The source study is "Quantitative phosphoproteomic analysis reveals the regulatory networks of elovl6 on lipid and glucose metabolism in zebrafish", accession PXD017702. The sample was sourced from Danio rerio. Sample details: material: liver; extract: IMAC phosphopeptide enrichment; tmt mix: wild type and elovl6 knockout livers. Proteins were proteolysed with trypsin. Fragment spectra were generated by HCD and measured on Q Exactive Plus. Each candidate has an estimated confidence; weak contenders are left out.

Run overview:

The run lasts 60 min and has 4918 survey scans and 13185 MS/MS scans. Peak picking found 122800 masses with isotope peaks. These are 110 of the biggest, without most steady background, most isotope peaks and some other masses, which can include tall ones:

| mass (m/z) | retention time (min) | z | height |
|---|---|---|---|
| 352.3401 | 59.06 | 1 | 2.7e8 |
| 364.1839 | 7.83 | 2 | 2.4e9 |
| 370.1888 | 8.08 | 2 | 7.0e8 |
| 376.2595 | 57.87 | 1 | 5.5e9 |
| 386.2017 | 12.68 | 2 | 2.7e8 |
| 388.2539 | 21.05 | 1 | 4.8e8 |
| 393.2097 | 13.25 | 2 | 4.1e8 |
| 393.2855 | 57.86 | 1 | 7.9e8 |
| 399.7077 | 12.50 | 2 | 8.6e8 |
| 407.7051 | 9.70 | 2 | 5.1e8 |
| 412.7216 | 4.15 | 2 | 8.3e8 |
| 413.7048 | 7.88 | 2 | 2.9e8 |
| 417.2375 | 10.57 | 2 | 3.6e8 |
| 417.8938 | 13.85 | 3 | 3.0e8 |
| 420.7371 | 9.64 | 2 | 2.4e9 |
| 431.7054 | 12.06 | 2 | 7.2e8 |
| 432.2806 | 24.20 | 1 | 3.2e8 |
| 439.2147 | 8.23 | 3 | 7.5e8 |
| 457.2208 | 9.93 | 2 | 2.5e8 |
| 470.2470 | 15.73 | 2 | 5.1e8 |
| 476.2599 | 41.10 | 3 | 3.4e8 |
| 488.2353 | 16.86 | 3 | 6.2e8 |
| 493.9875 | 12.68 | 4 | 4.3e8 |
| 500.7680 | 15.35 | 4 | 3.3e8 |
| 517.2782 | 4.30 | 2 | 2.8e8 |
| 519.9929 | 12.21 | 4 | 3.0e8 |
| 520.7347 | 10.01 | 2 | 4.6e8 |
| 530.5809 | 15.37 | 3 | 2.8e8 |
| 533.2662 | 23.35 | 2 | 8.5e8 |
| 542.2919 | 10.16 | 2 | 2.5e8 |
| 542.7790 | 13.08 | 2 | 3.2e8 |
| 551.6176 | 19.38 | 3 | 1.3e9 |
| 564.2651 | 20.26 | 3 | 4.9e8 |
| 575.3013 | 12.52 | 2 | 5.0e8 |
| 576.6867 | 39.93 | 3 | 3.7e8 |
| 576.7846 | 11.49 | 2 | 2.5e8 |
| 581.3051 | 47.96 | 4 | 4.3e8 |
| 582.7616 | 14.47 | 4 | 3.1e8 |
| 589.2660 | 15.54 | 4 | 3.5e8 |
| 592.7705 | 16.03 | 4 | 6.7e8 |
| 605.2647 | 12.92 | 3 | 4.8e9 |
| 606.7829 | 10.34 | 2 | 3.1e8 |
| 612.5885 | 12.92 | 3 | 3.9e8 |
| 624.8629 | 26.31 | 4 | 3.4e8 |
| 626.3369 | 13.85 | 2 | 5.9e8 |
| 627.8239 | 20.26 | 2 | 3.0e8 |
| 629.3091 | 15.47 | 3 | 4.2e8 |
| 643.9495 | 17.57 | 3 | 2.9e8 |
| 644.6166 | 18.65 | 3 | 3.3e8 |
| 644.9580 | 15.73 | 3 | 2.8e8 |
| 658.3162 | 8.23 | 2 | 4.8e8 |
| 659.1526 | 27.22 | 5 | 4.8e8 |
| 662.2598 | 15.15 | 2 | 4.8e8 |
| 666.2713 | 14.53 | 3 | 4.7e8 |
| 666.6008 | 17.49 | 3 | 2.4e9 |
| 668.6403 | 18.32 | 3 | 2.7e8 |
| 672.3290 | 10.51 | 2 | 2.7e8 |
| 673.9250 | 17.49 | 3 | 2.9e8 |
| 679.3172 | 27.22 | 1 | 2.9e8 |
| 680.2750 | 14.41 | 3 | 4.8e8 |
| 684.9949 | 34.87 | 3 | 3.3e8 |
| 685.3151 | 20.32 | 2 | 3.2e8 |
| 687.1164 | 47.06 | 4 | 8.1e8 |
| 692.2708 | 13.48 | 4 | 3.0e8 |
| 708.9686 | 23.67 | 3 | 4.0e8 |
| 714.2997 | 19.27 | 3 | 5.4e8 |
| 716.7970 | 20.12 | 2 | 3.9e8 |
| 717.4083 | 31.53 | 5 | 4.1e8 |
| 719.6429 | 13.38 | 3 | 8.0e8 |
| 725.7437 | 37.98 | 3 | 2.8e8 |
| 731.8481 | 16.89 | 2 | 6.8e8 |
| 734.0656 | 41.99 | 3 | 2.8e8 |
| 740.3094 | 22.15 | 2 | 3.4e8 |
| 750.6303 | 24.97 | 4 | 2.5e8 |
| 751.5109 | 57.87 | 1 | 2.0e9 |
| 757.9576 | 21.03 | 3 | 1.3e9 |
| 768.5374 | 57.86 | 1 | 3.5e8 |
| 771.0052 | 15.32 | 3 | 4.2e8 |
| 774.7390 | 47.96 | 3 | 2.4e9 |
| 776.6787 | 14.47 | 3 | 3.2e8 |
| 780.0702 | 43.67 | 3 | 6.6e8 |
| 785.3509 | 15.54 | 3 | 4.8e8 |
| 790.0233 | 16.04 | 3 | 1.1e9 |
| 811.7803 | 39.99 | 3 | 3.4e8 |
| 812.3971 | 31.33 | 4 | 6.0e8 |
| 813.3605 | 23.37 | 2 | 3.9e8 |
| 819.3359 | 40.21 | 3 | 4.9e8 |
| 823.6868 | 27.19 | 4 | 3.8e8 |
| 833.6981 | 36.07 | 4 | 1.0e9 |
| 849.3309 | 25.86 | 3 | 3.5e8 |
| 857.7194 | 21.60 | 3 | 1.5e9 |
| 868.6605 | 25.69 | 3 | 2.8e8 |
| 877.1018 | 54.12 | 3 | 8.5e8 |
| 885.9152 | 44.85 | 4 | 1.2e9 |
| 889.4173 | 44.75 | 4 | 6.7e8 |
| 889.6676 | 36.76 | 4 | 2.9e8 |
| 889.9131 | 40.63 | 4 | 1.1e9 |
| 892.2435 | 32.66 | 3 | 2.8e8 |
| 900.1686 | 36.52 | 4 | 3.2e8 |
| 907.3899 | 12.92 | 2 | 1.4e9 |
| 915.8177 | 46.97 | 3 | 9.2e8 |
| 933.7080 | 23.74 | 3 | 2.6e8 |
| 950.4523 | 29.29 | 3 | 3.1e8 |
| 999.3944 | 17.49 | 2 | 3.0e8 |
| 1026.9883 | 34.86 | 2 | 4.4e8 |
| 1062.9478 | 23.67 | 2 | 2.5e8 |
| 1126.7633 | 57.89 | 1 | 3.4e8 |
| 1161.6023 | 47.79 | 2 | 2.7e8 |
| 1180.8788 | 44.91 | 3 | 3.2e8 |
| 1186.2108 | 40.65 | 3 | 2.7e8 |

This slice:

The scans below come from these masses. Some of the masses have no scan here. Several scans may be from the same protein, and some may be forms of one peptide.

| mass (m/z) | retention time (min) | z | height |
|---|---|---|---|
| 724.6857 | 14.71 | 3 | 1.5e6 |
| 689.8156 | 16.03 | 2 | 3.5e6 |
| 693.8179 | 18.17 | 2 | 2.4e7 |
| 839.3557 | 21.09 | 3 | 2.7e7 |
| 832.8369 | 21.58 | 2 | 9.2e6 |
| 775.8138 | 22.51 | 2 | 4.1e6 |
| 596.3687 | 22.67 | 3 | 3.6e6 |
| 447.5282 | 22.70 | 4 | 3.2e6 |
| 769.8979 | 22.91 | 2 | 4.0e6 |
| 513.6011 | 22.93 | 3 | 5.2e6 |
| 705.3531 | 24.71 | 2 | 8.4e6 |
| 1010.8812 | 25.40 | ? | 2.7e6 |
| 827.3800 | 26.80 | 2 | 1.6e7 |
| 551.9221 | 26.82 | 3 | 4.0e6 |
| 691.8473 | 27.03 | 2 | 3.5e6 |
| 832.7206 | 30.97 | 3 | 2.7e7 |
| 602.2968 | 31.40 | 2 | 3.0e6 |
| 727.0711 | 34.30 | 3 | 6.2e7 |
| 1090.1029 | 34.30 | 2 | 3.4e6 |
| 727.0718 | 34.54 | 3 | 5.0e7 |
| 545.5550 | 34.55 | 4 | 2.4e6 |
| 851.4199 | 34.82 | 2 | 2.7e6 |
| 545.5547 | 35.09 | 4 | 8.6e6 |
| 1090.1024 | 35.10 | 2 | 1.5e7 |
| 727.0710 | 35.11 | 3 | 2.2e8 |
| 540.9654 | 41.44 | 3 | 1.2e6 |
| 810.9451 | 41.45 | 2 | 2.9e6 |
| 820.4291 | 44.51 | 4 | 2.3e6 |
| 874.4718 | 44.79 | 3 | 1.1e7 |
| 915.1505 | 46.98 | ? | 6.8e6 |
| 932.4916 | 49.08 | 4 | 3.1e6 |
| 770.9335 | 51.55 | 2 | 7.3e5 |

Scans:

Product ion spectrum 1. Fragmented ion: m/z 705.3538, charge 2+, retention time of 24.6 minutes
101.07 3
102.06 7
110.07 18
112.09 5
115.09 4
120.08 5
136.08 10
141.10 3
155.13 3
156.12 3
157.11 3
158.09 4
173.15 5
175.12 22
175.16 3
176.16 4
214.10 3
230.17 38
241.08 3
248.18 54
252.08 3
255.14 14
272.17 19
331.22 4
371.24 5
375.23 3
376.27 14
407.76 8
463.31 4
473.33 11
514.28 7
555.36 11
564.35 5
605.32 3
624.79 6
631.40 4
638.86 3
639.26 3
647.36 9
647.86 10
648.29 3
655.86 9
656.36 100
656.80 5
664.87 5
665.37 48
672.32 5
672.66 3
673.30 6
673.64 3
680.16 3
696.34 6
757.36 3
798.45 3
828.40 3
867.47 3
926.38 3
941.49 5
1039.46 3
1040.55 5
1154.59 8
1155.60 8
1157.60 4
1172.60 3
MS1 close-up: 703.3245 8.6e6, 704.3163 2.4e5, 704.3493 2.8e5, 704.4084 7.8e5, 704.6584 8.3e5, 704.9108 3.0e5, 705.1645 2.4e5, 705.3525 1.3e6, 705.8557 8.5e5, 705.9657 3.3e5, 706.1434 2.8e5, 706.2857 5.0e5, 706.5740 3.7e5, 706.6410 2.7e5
Fragment annotation: {"imm E": 102.06, "imm R-NH3": 112.09, "y1-H2O": 157.11, "y1-NH3": 158.09, "y1": 175.12, "intact tag": 230.17, "y2-NH3": 255.14, "y2": 272.17, "b1": 331.22, "y3": 371.24, "b3-H3PO4": 514.28, "y5": 555.36, "precursor-H3PO4^2+": 656.36, "precursor-H2O^2+": 696.34, "b5-H3PO4": 757.36, "y7": 798.45, "b6-H3PO4": 828.40, "y8-H3PO4": 867.47, "b6": 926.38, "b7-H3PO4": 941.49, "b7": 1039.46, "b8-H3PO4": 1040.55}
Putative peptide: (tmt)-TNS(ph)NEALVPR
Probability correct: 99%

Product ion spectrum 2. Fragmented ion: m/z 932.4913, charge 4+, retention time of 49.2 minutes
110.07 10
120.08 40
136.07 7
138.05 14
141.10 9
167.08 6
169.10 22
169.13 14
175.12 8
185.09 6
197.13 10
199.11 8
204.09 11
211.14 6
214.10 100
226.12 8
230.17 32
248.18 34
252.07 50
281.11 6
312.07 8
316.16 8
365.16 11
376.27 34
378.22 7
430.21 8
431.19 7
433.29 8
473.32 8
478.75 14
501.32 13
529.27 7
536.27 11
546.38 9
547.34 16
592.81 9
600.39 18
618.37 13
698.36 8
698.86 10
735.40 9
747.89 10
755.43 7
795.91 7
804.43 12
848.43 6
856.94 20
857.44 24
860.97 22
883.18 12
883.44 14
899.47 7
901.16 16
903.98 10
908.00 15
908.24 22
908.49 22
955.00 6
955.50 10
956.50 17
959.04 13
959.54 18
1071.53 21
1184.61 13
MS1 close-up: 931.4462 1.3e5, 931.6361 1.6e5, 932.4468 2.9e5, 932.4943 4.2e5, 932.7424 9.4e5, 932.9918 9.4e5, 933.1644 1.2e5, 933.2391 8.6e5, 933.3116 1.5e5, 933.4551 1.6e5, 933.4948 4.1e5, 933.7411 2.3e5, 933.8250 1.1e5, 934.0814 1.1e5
Fragment annotation: none
Putative peptide: unidentified

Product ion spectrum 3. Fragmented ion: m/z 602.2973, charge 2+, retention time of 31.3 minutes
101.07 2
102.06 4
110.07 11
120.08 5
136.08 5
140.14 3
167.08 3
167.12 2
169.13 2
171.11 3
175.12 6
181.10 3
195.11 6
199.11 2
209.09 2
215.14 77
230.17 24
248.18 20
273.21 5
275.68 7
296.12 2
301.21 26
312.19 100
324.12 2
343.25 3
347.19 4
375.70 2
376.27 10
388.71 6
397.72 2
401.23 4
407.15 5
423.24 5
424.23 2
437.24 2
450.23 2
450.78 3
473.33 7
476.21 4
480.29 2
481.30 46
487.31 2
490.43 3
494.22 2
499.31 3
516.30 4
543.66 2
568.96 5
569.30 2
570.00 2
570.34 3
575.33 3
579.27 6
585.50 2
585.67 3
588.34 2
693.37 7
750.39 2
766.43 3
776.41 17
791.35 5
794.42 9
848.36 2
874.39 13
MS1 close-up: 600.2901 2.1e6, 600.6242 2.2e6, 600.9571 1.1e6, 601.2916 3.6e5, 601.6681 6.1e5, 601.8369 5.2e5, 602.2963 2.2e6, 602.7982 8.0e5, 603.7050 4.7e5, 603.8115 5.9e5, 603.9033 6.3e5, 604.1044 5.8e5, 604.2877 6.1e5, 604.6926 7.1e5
Fragment annotation: {"int. PP-CO": 167.12, "int. TP-CO": 171.11, "int. TP-H2O": 181.10, "int. PP": 195.11, "int. TP": 199.11, "y2": 215.14, "intact tag": 230.17, "a1": 273.21, "b1": 301.21, "y3": 312.19, "b3-H3PO4": 481.30, "b3": 579.27, "b5-H3PO4": 693.37, "b5": 791.35, "b6-H3PO4": 794.42, "b6-H2O": 874.39}
Putative peptide: (tmt)-APT(ph)PDTPPV
Probability correct: 99%

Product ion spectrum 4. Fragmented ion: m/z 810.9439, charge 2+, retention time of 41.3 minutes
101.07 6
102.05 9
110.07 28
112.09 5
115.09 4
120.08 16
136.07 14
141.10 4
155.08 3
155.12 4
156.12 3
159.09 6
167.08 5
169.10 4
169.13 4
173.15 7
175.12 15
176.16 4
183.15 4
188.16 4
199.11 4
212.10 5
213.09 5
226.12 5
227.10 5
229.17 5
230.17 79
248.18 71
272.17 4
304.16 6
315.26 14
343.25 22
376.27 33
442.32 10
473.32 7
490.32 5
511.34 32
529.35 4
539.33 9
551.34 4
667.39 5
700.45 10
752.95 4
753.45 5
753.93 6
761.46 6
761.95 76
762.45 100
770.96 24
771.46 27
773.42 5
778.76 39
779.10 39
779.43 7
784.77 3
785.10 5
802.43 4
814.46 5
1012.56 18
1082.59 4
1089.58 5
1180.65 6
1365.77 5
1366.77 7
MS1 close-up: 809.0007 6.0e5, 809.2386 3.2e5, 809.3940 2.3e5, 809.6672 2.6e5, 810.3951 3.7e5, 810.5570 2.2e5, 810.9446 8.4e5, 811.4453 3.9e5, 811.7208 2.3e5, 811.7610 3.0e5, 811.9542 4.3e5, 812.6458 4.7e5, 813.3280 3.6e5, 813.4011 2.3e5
Fragment annotation: {"imm Q": 101.07, "imm F": 120.08, "imm Y": 136.07, "intact tag": 230.17, "a1": 315.26, "b1": 343.25, "y1": 376.27, "b2": 442.32, "b3-H3PO4": 511.34, "y2": 539.33, "y3": 667.39, "precursor-H3PO4^2+": 761.95, "precursor-H3PO4^2+ isotope": 762.45, "precursor-NH3^2+": 802.43, "y4": 814.46, "y6": 1012.56, "y8-H3PO4": 1180.65}
Putative peptide: (tmt)-IVS(ph)PTFQYK(tmt)
Probability correct: 99%

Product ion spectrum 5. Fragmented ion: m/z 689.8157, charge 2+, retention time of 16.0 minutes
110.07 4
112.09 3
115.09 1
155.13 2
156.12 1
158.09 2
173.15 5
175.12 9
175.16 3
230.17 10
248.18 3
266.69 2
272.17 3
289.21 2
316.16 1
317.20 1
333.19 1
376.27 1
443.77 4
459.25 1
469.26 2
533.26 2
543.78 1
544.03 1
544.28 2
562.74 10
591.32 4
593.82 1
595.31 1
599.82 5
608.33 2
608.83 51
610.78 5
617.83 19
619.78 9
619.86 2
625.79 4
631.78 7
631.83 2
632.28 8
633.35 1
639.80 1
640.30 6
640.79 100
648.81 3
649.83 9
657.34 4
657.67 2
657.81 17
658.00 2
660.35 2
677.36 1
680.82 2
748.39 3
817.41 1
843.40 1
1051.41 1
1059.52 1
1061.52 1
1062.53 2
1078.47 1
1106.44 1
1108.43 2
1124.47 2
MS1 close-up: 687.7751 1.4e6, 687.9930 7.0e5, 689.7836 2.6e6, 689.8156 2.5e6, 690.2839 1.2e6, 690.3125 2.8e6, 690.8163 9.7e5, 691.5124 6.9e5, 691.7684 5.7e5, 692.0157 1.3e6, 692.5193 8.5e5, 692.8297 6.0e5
Fragment annotation: {"imm R-NH3": 112.09, "y1-NH3": 158.09, "y1": 175.12, "intact tag": 230.17, "a1": 289.21, "y3-NH3": 316.16, "b1": 317.20, "y3": 333.19, "b3-H3PO4": 533.26, "precursor-CH4SO^2+": 657.81, "y7": 677.36, "y8": 748.39, "y9-H3PO4": 817.41}
Putative peptide: (tmt)-SM(ox)S(ph)ASSGLGTR
Probability correct: 85%

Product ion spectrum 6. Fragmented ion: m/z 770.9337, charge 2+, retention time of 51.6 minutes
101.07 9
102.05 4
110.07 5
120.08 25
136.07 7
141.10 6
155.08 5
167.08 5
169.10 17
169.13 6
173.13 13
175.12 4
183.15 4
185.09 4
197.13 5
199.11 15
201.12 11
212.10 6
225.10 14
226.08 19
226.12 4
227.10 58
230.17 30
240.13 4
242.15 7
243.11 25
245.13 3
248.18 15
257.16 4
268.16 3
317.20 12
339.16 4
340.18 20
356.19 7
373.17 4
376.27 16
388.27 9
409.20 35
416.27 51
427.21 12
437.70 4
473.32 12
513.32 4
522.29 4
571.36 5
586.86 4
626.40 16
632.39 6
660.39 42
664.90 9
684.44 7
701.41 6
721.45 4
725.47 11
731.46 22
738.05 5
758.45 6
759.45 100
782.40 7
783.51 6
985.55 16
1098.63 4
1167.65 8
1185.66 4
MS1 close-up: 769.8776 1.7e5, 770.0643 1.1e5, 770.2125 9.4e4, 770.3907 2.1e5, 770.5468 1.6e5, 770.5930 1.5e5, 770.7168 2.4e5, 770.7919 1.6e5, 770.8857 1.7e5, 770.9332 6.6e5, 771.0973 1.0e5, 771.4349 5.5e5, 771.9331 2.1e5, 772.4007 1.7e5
Fragment annotation: none
Putative peptide: no peptide assigned

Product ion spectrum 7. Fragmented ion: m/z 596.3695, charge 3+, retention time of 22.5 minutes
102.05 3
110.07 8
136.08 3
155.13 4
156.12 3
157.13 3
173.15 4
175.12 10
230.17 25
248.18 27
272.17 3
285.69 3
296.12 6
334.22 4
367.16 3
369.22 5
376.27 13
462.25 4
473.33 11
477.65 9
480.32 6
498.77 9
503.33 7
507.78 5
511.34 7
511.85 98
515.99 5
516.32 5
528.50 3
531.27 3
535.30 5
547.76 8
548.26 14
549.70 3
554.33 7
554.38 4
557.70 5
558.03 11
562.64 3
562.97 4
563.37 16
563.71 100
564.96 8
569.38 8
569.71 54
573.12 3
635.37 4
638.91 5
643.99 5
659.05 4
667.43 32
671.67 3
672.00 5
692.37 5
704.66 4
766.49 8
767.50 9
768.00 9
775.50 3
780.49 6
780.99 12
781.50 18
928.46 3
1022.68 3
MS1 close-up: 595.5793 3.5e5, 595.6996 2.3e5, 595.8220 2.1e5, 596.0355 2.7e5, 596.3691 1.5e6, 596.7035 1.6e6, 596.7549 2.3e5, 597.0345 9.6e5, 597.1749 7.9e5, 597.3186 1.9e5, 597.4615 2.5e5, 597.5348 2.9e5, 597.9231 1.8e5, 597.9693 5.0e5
Fragment annotation: {"intact tag": 230.17, "y3^2+": 285.69, "y4^2+": 334.22, "y1": 376.27, "y2": 473.33, "b5-H3PO4^2+": 511.85, "precursor-H3PO4^3+": 563.71, "y4": 667.43, "b5-H3PO4": 1022.68}
Putative peptide: (tmt)-LRPK(tmt)S(ph)PPPK(tmt)
Probability correct: 98%

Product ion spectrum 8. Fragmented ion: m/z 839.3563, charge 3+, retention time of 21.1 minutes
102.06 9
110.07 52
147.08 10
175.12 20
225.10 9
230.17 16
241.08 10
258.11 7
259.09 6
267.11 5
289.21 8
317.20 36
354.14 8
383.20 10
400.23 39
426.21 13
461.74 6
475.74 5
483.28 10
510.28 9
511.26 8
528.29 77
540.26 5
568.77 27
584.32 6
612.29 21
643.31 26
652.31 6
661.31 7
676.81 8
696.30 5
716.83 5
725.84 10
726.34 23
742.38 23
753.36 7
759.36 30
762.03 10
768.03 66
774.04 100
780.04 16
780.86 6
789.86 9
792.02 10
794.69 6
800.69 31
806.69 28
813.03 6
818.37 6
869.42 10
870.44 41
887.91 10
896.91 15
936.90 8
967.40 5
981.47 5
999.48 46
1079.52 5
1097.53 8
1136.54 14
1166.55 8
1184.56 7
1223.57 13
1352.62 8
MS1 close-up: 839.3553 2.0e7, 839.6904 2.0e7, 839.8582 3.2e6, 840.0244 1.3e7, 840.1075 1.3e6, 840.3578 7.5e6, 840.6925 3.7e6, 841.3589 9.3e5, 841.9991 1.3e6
Fragment annotation: {"imm E": 102.06, "imm H": 110.07, "y1": 175.12, "int. SH": 225.10, "intact tag": 230.17, "int. EQ": 258.11, "int. HE": 267.11, "a1": 289.21, "b1": 317.20, "int. ESH": 354.14, "y3-NH3": 383.20, "y3": 400.23, "b3-H3PO4": 483.28, "y4-H2O": 510.28, "y4-NH3": 511.26, "y4": 528.29, "y9^2+": 568.77, "b4-H3PO4": 584.32, "y10^2+": 612.29, "y5": 643.31, "y11^2+": 676.81, "y12^2+": 726.34, "y6": 742.38, "precursor-H3PO4^3+": 806.69, "y14-H3PO4^2+": 818.37, "y7": 870.44, "b7-H3PO4": 967.40, "y8-H2O": 981.47, "y8": 999.48, "y9": 1136.54, "y10": 1223.57, "y11": 1352.62}
Putative peptide: (tmt)-SPS(ph)TTS(ph)DVESHEQVDQPQR
Probability correct: 60%
Runners-up: (tmt)-SPSTT(ph)S(ph)DVESHEQVDQPQR (15%); (tmt)-SPST(ph)TS(ph)DVESHEQVDQPQR (10%); (tmt)-SPS(ph)TT(ph)SDVESHEQVDQPQR (5%)
Same sequence; the site is what is uncertain.

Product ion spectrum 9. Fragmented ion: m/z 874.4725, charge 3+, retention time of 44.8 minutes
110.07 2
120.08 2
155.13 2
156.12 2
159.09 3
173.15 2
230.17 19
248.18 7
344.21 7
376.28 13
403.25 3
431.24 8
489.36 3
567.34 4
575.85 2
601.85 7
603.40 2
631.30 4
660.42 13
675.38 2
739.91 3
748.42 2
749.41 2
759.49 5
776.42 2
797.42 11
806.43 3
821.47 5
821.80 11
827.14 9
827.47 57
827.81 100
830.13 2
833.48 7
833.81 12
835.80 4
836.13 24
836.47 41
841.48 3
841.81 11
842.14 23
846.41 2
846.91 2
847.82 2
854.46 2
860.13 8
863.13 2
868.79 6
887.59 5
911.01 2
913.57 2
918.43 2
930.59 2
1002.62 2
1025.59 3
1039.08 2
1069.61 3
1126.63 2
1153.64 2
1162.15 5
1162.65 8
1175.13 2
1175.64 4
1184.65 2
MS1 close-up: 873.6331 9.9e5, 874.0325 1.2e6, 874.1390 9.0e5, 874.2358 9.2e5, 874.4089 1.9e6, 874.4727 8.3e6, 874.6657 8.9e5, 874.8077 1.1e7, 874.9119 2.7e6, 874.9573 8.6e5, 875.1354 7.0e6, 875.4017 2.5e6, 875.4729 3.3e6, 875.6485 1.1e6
Fragment annotation: {"imm H": 110.07, "imm W": 159.09, "intact tag": 230.17, "b4": 675.38, "y13-H3PO4^2+": 739.91, "precursor-H3PO4^3+": 841.81, "precursor-H3PO4^3+ isotope": 842.14, "precursor-NH3^3+": 868.79, "y8": 1025.59, "y9": 1126.63}
Putative peptide: (tmt)-M(ox)RAAVITGAVLS(ph)TIHIVMAWR
Probability correct: 45%
Runners-up: (tmt)-NVLMRT(ph)NIGVGMVERHQK(tmt) with an M+1 precursor (10%); (tmt)-M(ox)RAAVIT(ph)GAVLSTIHIVMAWR (10%)

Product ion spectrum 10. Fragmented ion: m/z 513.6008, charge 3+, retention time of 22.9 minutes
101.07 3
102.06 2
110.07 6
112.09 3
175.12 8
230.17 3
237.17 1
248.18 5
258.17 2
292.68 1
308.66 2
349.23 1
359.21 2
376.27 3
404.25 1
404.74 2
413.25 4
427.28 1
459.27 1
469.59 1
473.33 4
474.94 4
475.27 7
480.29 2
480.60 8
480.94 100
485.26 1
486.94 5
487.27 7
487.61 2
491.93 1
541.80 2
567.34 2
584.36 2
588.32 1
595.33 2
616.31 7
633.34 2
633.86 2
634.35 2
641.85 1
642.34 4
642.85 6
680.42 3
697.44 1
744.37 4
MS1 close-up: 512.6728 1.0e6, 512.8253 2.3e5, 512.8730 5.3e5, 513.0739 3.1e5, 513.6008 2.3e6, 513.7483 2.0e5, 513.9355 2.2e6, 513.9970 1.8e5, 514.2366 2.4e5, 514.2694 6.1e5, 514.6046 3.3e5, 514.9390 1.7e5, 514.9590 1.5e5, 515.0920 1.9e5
Fragment annotation: {"imm Q": 101.07, "imm E": 102.06, "imm R-NH3": 112.09, "y1": 175.12, "intact tag": 230.17, "y4^2+": 258.17, "y5-H3PO4^2+": 292.68, "y6-H3PO4^2+": 349.23, "b1": 359.21, "y7-H3PO4^2+": 413.25, "y3-NH3": 427.28, "a2": 459.27, "precursor-H3PO4^3+": 480.94, "b2": 487.27, "y9-H3PO4^2+": 541.80, "y5-H3PO4": 584.36, "a3": 588.32, "b3": 616.31, "b9-H3PO4^2+": 633.86, "b9-H3PO4^2+ isotope": 634.35, "y6-H3PO4": 697.44, "b4": 744.37}
Putative peptide: (tmt)-EQEQLS(ph)ALRR
Probability correct: 99%

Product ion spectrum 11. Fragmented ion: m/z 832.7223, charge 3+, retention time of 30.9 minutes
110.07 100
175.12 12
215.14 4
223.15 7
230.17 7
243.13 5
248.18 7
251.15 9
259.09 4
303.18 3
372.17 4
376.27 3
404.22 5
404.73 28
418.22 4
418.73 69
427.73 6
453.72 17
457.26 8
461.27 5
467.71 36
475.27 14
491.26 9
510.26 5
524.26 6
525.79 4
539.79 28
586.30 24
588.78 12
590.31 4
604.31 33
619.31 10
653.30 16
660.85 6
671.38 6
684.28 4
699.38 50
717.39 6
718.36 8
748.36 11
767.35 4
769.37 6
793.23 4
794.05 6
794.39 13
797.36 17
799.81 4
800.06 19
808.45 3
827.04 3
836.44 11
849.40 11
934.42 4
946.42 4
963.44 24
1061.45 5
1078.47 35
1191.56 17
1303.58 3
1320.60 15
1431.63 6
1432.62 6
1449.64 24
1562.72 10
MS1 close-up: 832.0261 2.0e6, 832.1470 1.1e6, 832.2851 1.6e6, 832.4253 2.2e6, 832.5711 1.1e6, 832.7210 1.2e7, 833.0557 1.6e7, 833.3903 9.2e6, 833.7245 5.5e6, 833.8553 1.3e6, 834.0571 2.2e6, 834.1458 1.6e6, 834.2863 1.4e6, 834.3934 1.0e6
Fragment annotation: {"imm H": 110.07, "y1": 175.12, "int. EL-CO": 215.14, "int. LH-CO": 223.15, "intact tag": 230.17, "int. EL": 243.13, "int. LH": 251.15, "int. EE": 259.09, "y2": 303.18, "int. IEE": 372.17, "y3": 404.22, "b6-H3PO4^2+": 418.73, "b3-H3PO4": 457.26, "b6^2+": 467.71, "b7-H3PO4^2+": 475.27, "y4": 491.26, "b7^2+": 524.26, "b8-H3PO4^2+": 539.79, "b4-H3PO4": 586.30, "b8^2+": 588.78, "b9-H3PO4^2+": 604.31, "y5": 619.31, "b9^2+": 653.30, "b10-H3PO4^2+": 660.85, "b4": 684.28, "b5-H3PO4": 699.38, "b11-H3PO4^2+": 718.36, "y6": 748.36, "b11^2+": 767.35, "a5": 769.37, "b5": 797.36, "precursor-H3PO4^3+": 800.06, "precursor-NH3^3+": 827.04, "b6-H3PO4": 836.44, "y7": 849.40, "b6": 934.42, "y8-NH3": 946.42, "y8": 963.44, "y9-NH3": 1061.45, "y9": 1078.47, "y10": 1191.56, "y11-NH3": 1303.58, "y11": 1320.60, "y12-H2O": 1431.63, "y12-NH3": 1432.62, "y12": 1449.64, "y13": 1562.72}
Putative peptide: (tmt)-T(ph)GSELHIEEIDNTEQSTQR
Probability correct: 75%
Runners-up: (tmt)-TGS(ph)ELHIEEIDNTEQSTQR (20%)
Same sequence; the site is what is uncertain.

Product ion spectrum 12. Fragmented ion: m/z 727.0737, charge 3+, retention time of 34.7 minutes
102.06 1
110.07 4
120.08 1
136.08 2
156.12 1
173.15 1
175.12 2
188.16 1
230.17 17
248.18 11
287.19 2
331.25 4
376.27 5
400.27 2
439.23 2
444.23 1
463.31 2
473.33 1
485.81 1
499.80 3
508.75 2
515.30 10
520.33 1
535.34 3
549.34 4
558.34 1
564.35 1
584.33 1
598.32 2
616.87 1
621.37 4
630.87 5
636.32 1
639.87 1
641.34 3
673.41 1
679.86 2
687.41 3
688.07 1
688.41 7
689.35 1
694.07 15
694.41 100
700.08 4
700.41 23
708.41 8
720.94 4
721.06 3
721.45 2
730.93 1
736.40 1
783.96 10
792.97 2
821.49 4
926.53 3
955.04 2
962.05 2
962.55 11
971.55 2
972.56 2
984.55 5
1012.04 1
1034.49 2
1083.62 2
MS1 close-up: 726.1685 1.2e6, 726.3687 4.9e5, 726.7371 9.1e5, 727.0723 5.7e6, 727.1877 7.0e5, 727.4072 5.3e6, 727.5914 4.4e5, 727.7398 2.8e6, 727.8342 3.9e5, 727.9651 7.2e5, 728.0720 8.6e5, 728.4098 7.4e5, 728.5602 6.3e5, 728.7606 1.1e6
Fragment annotation: {"imm Y": 136.08, "intact tag": 230.17, "b1": 287.19, "y1": 376.27, "b2": 400.27, "y2": 463.31, "b6-H3PO4^2+": 499.80, "b3": 515.30, "b7-H3PO4^2+": 549.34, "y3": 564.35, "b7^2+": 598.32, "y4": 621.37, "b8-H3PO4^2+": 630.87, "b5-H3PO4": 641.34, "b8^2+": 679.86, "b9-H3PO4^2+": 687.41, "precursor-H3PO4^3+": 694.41, "y5": 708.41, "y9^2+": 720.94, "precursor-H2O^3+": 721.06, "b10-H3PO4^2+": 730.93, "b9^2+": 736.40, "y11-H3PO4^2+": 783.96, "y6": 821.49, "y7": 984.55, "y8": 1083.62}
Putative peptide: (tmt)-GLN(deam)GS(ph)K(tmt)VYISGTSK(tmt)
Probability correct: 90%

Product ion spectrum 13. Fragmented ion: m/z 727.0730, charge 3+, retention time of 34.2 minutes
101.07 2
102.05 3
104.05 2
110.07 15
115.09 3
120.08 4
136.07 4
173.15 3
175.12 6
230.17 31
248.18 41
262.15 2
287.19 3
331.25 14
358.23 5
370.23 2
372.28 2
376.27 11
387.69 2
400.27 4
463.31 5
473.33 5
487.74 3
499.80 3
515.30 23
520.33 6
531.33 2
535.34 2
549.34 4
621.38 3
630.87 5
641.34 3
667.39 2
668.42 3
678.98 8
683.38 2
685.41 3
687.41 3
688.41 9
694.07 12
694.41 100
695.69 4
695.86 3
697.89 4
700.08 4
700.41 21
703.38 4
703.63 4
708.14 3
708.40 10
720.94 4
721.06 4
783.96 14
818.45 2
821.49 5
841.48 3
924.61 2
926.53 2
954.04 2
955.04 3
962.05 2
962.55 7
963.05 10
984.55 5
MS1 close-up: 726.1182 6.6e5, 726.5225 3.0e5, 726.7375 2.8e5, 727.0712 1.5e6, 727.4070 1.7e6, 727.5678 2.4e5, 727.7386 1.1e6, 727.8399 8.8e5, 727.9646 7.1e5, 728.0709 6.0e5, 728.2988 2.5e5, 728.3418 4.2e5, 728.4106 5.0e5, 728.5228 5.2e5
Same precursor as scan 12. Recurring here: that scan's b3, y1, y2, y4, y5, y6, y7 and y9^2+.
Fragment annotation: {"imm Y": 136.07, "intact tag": 230.17, "b1": 287.19, "a2": 372.28, "y1": 376.27, "b2": 400.27, "y2": 463.31, "b6-H3PO4^2+": 499.80, "b3": 515.30, "b7-H3PO4^2+": 549.34, "y4": 621.38, "b8-H3PO4^2+": 630.87, "b5-H3PO4": 641.34, "b9-H3PO4^2+": 687.41, "precursor-H3PO4^3+": 694.41, "y5": 708.40, "y9^2+": 720.94, "precursor-H2O^3+": 721.06, "y11-H3PO4^2+": 783.96, "y6": 821.49, "y12-H3PO4^2+": 841.48, "y7": 984.55}
Putative peptide: (tmt)-GLN(deam)GS(ph)K(tmt)VYISGTSK(tmt)
Probability correct: 90%

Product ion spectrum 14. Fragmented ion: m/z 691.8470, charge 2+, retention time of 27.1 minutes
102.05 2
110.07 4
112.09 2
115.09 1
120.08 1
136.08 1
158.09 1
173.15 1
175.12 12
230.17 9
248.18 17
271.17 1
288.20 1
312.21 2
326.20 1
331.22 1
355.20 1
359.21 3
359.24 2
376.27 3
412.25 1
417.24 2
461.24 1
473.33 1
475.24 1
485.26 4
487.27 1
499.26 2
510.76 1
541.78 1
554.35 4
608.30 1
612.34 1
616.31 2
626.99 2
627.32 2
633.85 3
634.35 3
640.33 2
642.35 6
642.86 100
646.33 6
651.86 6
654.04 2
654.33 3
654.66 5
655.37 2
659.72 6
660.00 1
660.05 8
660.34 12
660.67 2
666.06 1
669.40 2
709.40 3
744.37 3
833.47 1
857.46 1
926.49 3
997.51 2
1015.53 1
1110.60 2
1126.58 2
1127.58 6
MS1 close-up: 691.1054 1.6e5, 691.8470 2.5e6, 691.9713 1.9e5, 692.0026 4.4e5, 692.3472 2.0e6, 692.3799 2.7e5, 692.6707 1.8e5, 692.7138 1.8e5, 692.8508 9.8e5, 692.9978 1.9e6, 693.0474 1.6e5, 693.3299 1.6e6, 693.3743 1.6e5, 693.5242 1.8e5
Relative to scan 10, the neutral mass is about 156.10 Da lighter. Shared peaks include that scan's b1, b2, b3, b4 and y1.
Fragment annotation: {"imm E": 102.05, "imm R-NH3": 112.09, "y1-NH3": 158.09, "y1": 175.12, "intact tag": 230.17, "y2-NH3": 271.17, "y2": 288.20, "a1": 331.22, "b1": 359.21, "y3": 359.24, "b2": 487.27, "b3": 616.31, "precursor-H3PO4^2+": 642.86, "y6-H3PO4": 669.40, "b4": 744.37, "b5": 857.46, "b7-H3PO4": 997.51, "b8-H3PO4": 1110.60}
Putative peptide: (tmt)-EQEQLS(ph)ALR
Probability correct: 99%

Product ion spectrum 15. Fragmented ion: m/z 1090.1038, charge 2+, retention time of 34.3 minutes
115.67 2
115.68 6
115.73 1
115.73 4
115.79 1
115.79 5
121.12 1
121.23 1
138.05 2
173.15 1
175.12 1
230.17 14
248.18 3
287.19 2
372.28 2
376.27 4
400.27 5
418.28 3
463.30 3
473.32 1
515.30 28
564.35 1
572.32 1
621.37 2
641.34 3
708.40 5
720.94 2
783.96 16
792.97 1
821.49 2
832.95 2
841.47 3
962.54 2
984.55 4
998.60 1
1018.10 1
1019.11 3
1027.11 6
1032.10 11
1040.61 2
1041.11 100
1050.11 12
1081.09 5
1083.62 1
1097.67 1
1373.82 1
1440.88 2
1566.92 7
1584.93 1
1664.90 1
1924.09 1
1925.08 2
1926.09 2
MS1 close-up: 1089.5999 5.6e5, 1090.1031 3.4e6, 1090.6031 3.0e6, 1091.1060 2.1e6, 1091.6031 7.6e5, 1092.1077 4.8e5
The same neutral mass as scan 13, in a different charge state and at about the same time. Recurring here: scan 13's b3, y1, y2, y4, y5, y6, y7 and y9^2+.
Fragment annotation: {"intact tag": 230.17, "b1": 287.19, "a2": 372.28, "y1": 376.27, "b2": 400.27, "y2": 463.30, "b3": 515.30, "y3": 564.35, "b4": 572.32, "y4": 621.37, "b5-H3PO4": 641.34, "y5": 708.40, "y9^2+": 720.94, "y11-H3PO4^2+": 783.96, "y6": 821.49, "y11^2+": 832.95, "y12-H3PO4^2+": 841.47, "y7": 984.55, "b6-H3PO4": 998.60, "precursor-H3PO4^2+": 1041.11, "precursor-H2O^2+": 1081.09, "y8": 1083.62, "b7-H3PO4": 1097.67, "b9-H3PO4": 1373.82, "y9": 1440.88, "y11-H3PO4": 1566.92, "y11": 1664.90}
Putative peptide: (tmt)-GLN(deam)GS(ph)K(tmt)VYISGTSK(tmt)
Probability correct: 90%

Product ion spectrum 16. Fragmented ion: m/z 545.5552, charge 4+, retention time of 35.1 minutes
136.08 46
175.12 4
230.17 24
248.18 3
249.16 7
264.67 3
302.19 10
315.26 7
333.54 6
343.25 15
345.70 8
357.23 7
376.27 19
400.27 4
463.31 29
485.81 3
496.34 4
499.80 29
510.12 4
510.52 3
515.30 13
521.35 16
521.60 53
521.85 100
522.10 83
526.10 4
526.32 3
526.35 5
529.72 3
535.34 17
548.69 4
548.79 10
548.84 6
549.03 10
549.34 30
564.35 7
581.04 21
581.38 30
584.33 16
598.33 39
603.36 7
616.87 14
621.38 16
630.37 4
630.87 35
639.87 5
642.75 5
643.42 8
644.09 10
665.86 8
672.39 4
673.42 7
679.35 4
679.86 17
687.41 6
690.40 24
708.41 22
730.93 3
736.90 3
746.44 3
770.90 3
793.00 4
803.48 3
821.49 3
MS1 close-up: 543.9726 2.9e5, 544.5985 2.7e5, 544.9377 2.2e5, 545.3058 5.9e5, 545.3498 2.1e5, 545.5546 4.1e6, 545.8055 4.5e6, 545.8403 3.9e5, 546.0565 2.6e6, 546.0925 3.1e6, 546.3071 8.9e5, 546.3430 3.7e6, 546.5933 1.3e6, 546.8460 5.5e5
The same neutral mass as scan 15, in a different charge state. The peaks in common include that scan's b2, b3, y1, y2, y3, y4, y5 and y6.
Fragment annotation: {"imm Y": 136.08, "intact tag": 230.17, "y4-H2O^2+": 302.19, "y5-H2O^2+": 345.70, "y1": 376.27, "b2": 400.27, "y2": 463.31, "b6-H3PO4^2+": 499.80, "b3": 515.30, "b6^2+": 548.79, "b7-H3PO4^2+": 549.34, "y3": 564.35, "b7^2+": 598.33, "y4-H2O": 603.36, "y4": 621.38, "b8-H3PO4^2+": 630.87, "b8^2+": 679.86, "b9-H3PO4^2+": 687.41, "y5-H2O": 690.40, "y5": 708.41, "b10-H3PO4^2+": 730.93, "b10-H2O^2+": 770.90, "y6-H2O": 803.48, "y6": 821.49}
Putative peptide: (tmt)-GLN(deam)GS(ph)K(tmt)VYISGTSK(tmt)
Probability correct: 90%

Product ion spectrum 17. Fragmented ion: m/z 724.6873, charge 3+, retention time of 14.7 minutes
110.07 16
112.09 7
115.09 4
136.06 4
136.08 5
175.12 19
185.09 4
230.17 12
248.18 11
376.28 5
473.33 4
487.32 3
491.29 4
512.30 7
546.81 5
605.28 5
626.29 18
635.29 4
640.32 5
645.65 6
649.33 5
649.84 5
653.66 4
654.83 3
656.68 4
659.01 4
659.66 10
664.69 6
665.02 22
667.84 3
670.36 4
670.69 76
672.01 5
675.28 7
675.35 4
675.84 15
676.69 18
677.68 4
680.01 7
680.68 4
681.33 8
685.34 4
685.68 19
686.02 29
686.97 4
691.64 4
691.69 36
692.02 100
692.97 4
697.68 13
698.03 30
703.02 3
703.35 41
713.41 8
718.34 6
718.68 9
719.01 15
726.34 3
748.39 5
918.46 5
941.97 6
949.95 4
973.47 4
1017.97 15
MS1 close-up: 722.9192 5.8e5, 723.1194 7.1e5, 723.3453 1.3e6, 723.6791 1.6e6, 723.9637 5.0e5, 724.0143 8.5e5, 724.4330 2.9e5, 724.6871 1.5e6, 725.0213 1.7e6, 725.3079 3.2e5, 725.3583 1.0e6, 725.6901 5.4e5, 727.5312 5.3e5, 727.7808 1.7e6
Fragment annotation: {"imm R-NH3": 112.09, "y1": 175.12, "intact tag": 230.17, "b2": 487.32, "b7^2+": 512.30, "b8-H3PO4^2+": 546.81, "y14-H3PO4^2+": 681.33, "precursor-H3PO4^3+": 692.02, "precursor-CH4SO^3+": 703.35, "b4": 713.41, "precursor-H2O^3+": 718.68, "precursor-NH3^3+": 719.01, "y8": 748.39, "y10-CH4SO": 918.46}
Putative peptide: (tmt)-TRPEPGRS(ph)M(ox)SASSGLGTR
Probability correct: 75%
Runners-up: (tmt)-TRPEPGRSM(ox)S(ph)ASSGLGTR (15%)
Same sequence; the site is what is uncertain.

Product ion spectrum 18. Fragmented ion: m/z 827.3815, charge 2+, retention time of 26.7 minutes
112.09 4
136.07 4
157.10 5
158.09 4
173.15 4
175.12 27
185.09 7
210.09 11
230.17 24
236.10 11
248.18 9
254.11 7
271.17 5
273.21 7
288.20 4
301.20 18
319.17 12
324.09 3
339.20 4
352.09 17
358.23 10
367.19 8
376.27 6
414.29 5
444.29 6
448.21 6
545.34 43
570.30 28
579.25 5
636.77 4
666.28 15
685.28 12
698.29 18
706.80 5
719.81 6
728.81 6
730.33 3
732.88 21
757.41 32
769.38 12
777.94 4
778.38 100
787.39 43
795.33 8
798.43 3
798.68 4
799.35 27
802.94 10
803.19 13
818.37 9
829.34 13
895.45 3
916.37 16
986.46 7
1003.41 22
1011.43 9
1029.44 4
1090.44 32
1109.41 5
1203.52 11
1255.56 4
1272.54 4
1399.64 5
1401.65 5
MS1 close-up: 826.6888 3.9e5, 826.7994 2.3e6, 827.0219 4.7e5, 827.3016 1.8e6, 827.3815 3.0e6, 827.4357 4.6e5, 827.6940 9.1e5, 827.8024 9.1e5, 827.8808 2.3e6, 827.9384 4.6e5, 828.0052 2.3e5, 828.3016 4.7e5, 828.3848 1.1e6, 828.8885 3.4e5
Fragment annotation: {"imm R-NH3": 112.09, "int. GV": 157.10, "y1-NH3": 158.09, "y1": 175.12, "intact tag": 230.17, "y2-NH3": 271.17, "a1": 273.21, "y2": 288.20, "b1": 301.20, "b2": 358.23, "y4": 444.29, "y5": 545.34, "b4": 570.30, "b5": 730.33, "y7": 757.41, "precursor-H3PO4^2+": 778.38, "b6-H3PO4": 799.35, "precursor-H2O^2+": 818.37, "y9-H3PO4": 986.46, "b8-H3PO4": 1011.43, "b8": 1109.41, "y12-H3PO4": 1255.56}
Putative peptide: (tmt)-AGPDC(cam)S(ph)PDTGVLR
Probability correct: 99%

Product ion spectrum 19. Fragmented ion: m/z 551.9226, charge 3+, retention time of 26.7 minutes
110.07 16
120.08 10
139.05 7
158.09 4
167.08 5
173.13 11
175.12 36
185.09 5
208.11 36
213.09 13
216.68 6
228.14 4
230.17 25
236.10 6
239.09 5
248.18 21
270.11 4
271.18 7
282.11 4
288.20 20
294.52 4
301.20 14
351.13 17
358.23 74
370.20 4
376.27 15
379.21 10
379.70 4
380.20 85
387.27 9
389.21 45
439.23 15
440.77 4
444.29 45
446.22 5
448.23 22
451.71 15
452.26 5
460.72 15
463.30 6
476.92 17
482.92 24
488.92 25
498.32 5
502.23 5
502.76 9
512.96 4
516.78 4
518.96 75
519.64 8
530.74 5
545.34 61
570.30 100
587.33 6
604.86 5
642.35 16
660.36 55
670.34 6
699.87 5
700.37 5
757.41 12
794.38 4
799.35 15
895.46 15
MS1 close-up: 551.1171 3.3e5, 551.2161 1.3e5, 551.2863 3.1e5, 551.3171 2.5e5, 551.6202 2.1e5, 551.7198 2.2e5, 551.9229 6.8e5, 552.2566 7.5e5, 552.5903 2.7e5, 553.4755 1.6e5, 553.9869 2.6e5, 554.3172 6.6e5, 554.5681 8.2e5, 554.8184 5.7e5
Same neutral mass as scan 18, in a different charge state and at about the same time. Shared peaks include scan 18's b1, b2, b4, y1, y2, y4, y5 and y7.
Fragment annotation: {"y1-NH3": 158.09, "y1": 175.12, "int. PD-CO": 185.09, "int. PD": 213.09, "intact tag": 230.17, "int. GPD": 270.11, "y2-NH3": 271.18, "y2": 288.20, "b1": 301.20, "b2": 358.23, "y7-H2O^2+": 370.20, "y7^2+": 379.21, "y3": 387.27, "y4": 444.29, "y5": 545.34, "b4": 570.30, "y6-H2O": 642.35, "y6": 660.36, "y7": 757.41, "b6-H3PO4": 799.35}
Putative peptide: (tmt)-AGPDC(cam)S(ph)PDTGVLR
Probability correct: 99%

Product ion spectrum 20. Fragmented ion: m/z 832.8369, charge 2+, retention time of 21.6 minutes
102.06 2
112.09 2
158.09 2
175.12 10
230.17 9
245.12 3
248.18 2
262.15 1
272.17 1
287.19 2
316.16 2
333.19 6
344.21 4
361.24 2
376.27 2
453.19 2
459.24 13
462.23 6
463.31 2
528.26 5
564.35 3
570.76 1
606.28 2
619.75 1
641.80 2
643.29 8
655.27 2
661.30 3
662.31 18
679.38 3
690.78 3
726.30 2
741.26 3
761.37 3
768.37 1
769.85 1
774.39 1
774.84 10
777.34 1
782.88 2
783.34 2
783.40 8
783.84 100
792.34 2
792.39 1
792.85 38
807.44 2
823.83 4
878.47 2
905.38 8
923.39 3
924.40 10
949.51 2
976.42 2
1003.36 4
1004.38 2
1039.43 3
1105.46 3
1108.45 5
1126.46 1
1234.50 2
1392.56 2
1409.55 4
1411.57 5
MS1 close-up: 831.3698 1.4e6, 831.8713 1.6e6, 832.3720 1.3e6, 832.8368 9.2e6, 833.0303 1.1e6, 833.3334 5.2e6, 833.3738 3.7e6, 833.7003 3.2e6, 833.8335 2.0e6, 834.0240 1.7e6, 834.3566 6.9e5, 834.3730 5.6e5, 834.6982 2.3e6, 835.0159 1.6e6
Fragment annotation: {"imm E": 102.06, "imm R-NH3": 112.09, "y1-NH3": 158.09, "y1": 175.12, "intact tag": 230.17, "y2-NH3": 245.12, "y2": 262.15, "b1": 287.19, "y3-NH3": 316.16, "y3": 333.19, "b2": 344.21, "b3": 459.24, "y4": 462.23, "b4-H3PO4": 528.26, "b5-H3PO4": 643.29, "y6": 662.31, "b5": 741.26, "y7": 777.34, "precursor-H3PO4^2+": 783.84, "precursor-H2O^2+": 823.83, "b7-H3PO4": 905.38, "y8": 924.40, "b8-H3PO4": 976.42, "b7": 1003.36, "y9": 1039.43, "b9-H3PO4": 1105.46, "y10-H3PO4": 1108.45, "b10-H3PO4": 1234.50}
Putative peptide: (tmt)-GGDS(ph)DFDAEEASR
Probability correct: 99%

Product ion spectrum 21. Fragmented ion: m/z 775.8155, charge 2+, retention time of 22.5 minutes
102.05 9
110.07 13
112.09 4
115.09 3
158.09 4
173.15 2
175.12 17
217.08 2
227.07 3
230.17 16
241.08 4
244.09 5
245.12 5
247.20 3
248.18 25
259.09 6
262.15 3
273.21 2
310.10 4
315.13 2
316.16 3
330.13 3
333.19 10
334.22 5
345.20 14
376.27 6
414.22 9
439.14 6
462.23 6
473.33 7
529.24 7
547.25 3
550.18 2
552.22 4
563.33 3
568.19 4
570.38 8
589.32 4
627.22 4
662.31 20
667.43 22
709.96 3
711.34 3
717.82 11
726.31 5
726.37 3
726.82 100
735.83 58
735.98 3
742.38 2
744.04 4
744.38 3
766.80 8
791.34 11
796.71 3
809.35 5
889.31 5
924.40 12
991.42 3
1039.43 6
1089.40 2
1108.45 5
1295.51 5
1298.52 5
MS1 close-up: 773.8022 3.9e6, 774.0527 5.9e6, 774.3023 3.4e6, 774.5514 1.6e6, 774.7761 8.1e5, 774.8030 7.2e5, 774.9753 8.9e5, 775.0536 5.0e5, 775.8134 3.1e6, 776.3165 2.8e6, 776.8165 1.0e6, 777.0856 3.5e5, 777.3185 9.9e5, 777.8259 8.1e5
Against scan 20, the neutral mass is about 114.04 Da lighter. Shared peaks include scan 20's y1, y2, y3, y4, y6, y8 and y9. Moved by the same mass: scan 20's b3 to 345.20 (b1 here), b5 to 627.22 (b3 here), b7 to 889.31 (b5 here).
Fragment annotation: {"imm E": 102.05, "imm R-NH3": 112.09, "y1-NH3": 158.09, "y1": 175.12, "intact tag": 230.17, "int. EE-H2O": 241.08, "y2-NH3": 245.12, "int. EE": 259.09, "y2": 262.15, "y3-NH3": 316.16, "int. AEE": 330.13, "y3": 333.19, "b1": 345.20, "b2-H3PO4": 414.22, "y4": 462.23, "b3-H3PO4": 529.24, "b3": 627.22, "y6": 662.31, "precursor-H3PO4^2+": 726.82, "precursor-H2O^2+": 766.80, "b5-H3PO4": 791.34, "b5": 889.31, "y8": 924.40, "b7-H3PO4": 991.42, "y9": 1039.43, "b7": 1089.40, "y10-H3PO4": 1108.45}
Putative peptide: (tmt)-DS(ph)DFDAEEASR
Probability correct: 99%

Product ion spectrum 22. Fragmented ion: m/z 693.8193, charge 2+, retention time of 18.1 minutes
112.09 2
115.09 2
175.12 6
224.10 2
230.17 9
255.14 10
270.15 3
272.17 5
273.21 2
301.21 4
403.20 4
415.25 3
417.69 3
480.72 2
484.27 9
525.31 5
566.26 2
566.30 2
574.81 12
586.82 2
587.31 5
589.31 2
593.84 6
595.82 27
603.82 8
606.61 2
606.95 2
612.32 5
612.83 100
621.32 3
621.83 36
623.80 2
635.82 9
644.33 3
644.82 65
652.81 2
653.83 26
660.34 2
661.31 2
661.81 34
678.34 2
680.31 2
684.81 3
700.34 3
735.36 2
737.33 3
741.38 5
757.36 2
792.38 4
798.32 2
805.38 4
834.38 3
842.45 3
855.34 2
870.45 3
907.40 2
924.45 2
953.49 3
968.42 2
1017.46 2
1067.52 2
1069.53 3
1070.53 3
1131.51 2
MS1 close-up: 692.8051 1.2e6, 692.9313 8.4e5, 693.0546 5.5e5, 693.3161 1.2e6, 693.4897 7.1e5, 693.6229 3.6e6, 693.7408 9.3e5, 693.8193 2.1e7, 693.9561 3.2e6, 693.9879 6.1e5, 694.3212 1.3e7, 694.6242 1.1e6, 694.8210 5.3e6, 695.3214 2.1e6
Fragment annotation: {"imm R-NH3": 112.09, "y1": 175.12, "intact tag": 230.17, "y2-NH3": 255.14, "y2": 272.17, "a1": 273.21, "b1": 301.21, "b2": 415.25, "b3-H3PO4": 484.27, "y5-CH4SO": 525.31, "y5": 589.31, "precursor-H3PO4^2+": 644.82, "precursor-CH4SO^2+": 661.81, "precursor-H2O^2+": 684.81, "b5-H3PO4": 700.34, "y7-CH4SO": 741.38, "b6-H3PO4": 757.36, "b5": 798.32, "y7": 805.38, "b6": 855.34, "b7-H3PO4": 870.45, "b7": 968.42}
Putative peptide: (tmt)-ANS(ph)SEGLM(ox)PR
Probability correct: 98%

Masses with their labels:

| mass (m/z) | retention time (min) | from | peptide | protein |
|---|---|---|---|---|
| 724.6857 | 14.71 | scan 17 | (tmt)-TRPEPGRS(ph)M(ox)SASSGLGTR (site uncertain) | cdc42bpaa |
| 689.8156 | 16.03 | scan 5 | (tmt)-SM(ox)S(ph)ASSGLGTR | cdc42bpaa |
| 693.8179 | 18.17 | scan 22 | (tmt)-ANS(ph)SEGLM(ox)PR | adcy6b |
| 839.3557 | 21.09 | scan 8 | (tmt)-SPS(ph)TTS(ph)DVESHEQVDQPQR (site uncertain) | cdc42bpaa |
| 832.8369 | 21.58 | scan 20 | (tmt)-GGDS(ph)DFDAEEASR | nucks1b |
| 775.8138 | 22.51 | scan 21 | (tmt)-DS(ph)DFDAEEASR | nucks1b |
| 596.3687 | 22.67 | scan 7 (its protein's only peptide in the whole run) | (tmt)-LRPK(tmt)S(ph)PPPK(tmt) | mettl14 (rests on one peptide) |
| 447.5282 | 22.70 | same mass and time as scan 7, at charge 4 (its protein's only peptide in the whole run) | (tmt)-LRPK(tmt)S(ph)PPPK(tmt) | mettl14 (rests on one peptide) |
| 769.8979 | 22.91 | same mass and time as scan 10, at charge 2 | (tmt)-EQEQLS(ph)ALRR | atp5if1b |
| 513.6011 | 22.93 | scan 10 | (tmt)-EQEQLS(ph)ALRR | atp5if1b |
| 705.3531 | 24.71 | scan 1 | (tmt)-TNS(ph)NEALVPR | a variant or close relative of adcy6b |
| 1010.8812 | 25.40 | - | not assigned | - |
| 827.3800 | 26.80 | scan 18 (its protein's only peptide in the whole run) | (tmt)-AGPDC(cam)S(ph)PDTGVLR | gart (rests on one peptide) |
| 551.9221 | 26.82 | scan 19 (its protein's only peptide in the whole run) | (tmt)-AGPDC(cam)S(ph)PDTGVLR | gart (rests on one peptide) |
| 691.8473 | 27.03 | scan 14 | (tmt)-EQEQLS(ph)ALR | atp5if1b |
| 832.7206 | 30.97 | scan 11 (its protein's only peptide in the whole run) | (tmt)-T(ph)GSELHIEEIDNTEQSTQR (site uncertain) | wu:fc93h12 (rests on one peptide) |
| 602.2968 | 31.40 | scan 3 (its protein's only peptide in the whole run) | (tmt)-APT(ph)PDTPPV | Uncharacterized protein isoform X1 (A0AC58J8H3) (rests on one peptide) |
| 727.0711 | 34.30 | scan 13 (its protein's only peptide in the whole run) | (tmt)-GLN(deam)GS(ph)K(tmt)VYISGTSK(tmt) | gja12.1 (rests on one peptide) |
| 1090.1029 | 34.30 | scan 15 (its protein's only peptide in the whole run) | (tmt)-GLN(deam)GS(ph)K(tmt)VYISGTSK(tmt) | gja12.1 (rests on one peptide) |
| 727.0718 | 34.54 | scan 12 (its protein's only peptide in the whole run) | (tmt)-GLN(deam)GS(ph)K(tmt)VYISGTSK(tmt) | gja12.1 (rests on one peptide) |
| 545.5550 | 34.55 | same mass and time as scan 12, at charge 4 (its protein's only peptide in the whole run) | (tmt)-GLN(deam)GS(ph)K(tmt)VYISGTSK(tmt) | gja12.1 (rests on one peptide) |
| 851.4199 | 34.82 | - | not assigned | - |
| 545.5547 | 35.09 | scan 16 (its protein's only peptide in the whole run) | (tmt)-GLN(deam)GS(ph)K(tmt)VYISGTSK(tmt) | gja12.1 (rests on one peptide) |
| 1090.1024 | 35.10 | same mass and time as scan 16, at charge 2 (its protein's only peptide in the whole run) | (tmt)-GLN(deam)GS(ph)K(tmt)VYISGTSK(tmt) | gja12.1 (rests on one peptide) |
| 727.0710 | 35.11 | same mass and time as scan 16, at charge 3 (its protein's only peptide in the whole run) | (tmt)-GLN(deam)GS(ph)K(tmt)VYISGTSK(tmt) | gja12.1 (rests on one peptide) |
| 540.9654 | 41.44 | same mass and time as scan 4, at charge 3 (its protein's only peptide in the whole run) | (tmt)-IVS(ph)PTFQYK(tmt) | casp7 (rests on one peptide) |
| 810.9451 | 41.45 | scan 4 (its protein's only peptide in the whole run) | (tmt)-IVS(ph)PTFQYK(tmt) | casp7 (rests on one peptide) |
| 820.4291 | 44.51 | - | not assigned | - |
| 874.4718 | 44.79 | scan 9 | (tmt)-M(ox)RAAVITGAVLS(ph)TIHIVMAWR (only a guess) | adcy6b, if the peptide is right |
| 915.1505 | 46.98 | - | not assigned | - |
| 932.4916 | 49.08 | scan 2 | not assigned | - |
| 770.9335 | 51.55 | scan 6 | not assigned | - |

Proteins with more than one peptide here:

- Scans 1 and 22: 2 peptides of adenylate cyclase (adcy6b, A0A8M1RMQ6) or of its close relatives. Scan 9 may belong here too.
- Scans 5, 8 and 17: 3 peptides of Serine/threonine-protein kinase MRCK alpha isoform X1 (cdc42bpaa, A0AC58HQI4). These scans cover residues 1007-1025 and 1719-1736 of its 1857 residues.
- Scans 10 and 14: 2 peptides of ATPase inhibitor B, mitochondrial (atp5if1b, Q1LYB6). These scans cover residues 64-73 of its 107 residues.
- Scans 20 and 21: 2 peptides of Nuclear ubiquitous casein and cyclin-dependent kinase substrate 1b (nucks1b, A6H8R5). These scans cover residues 72-84 of its 300 residues.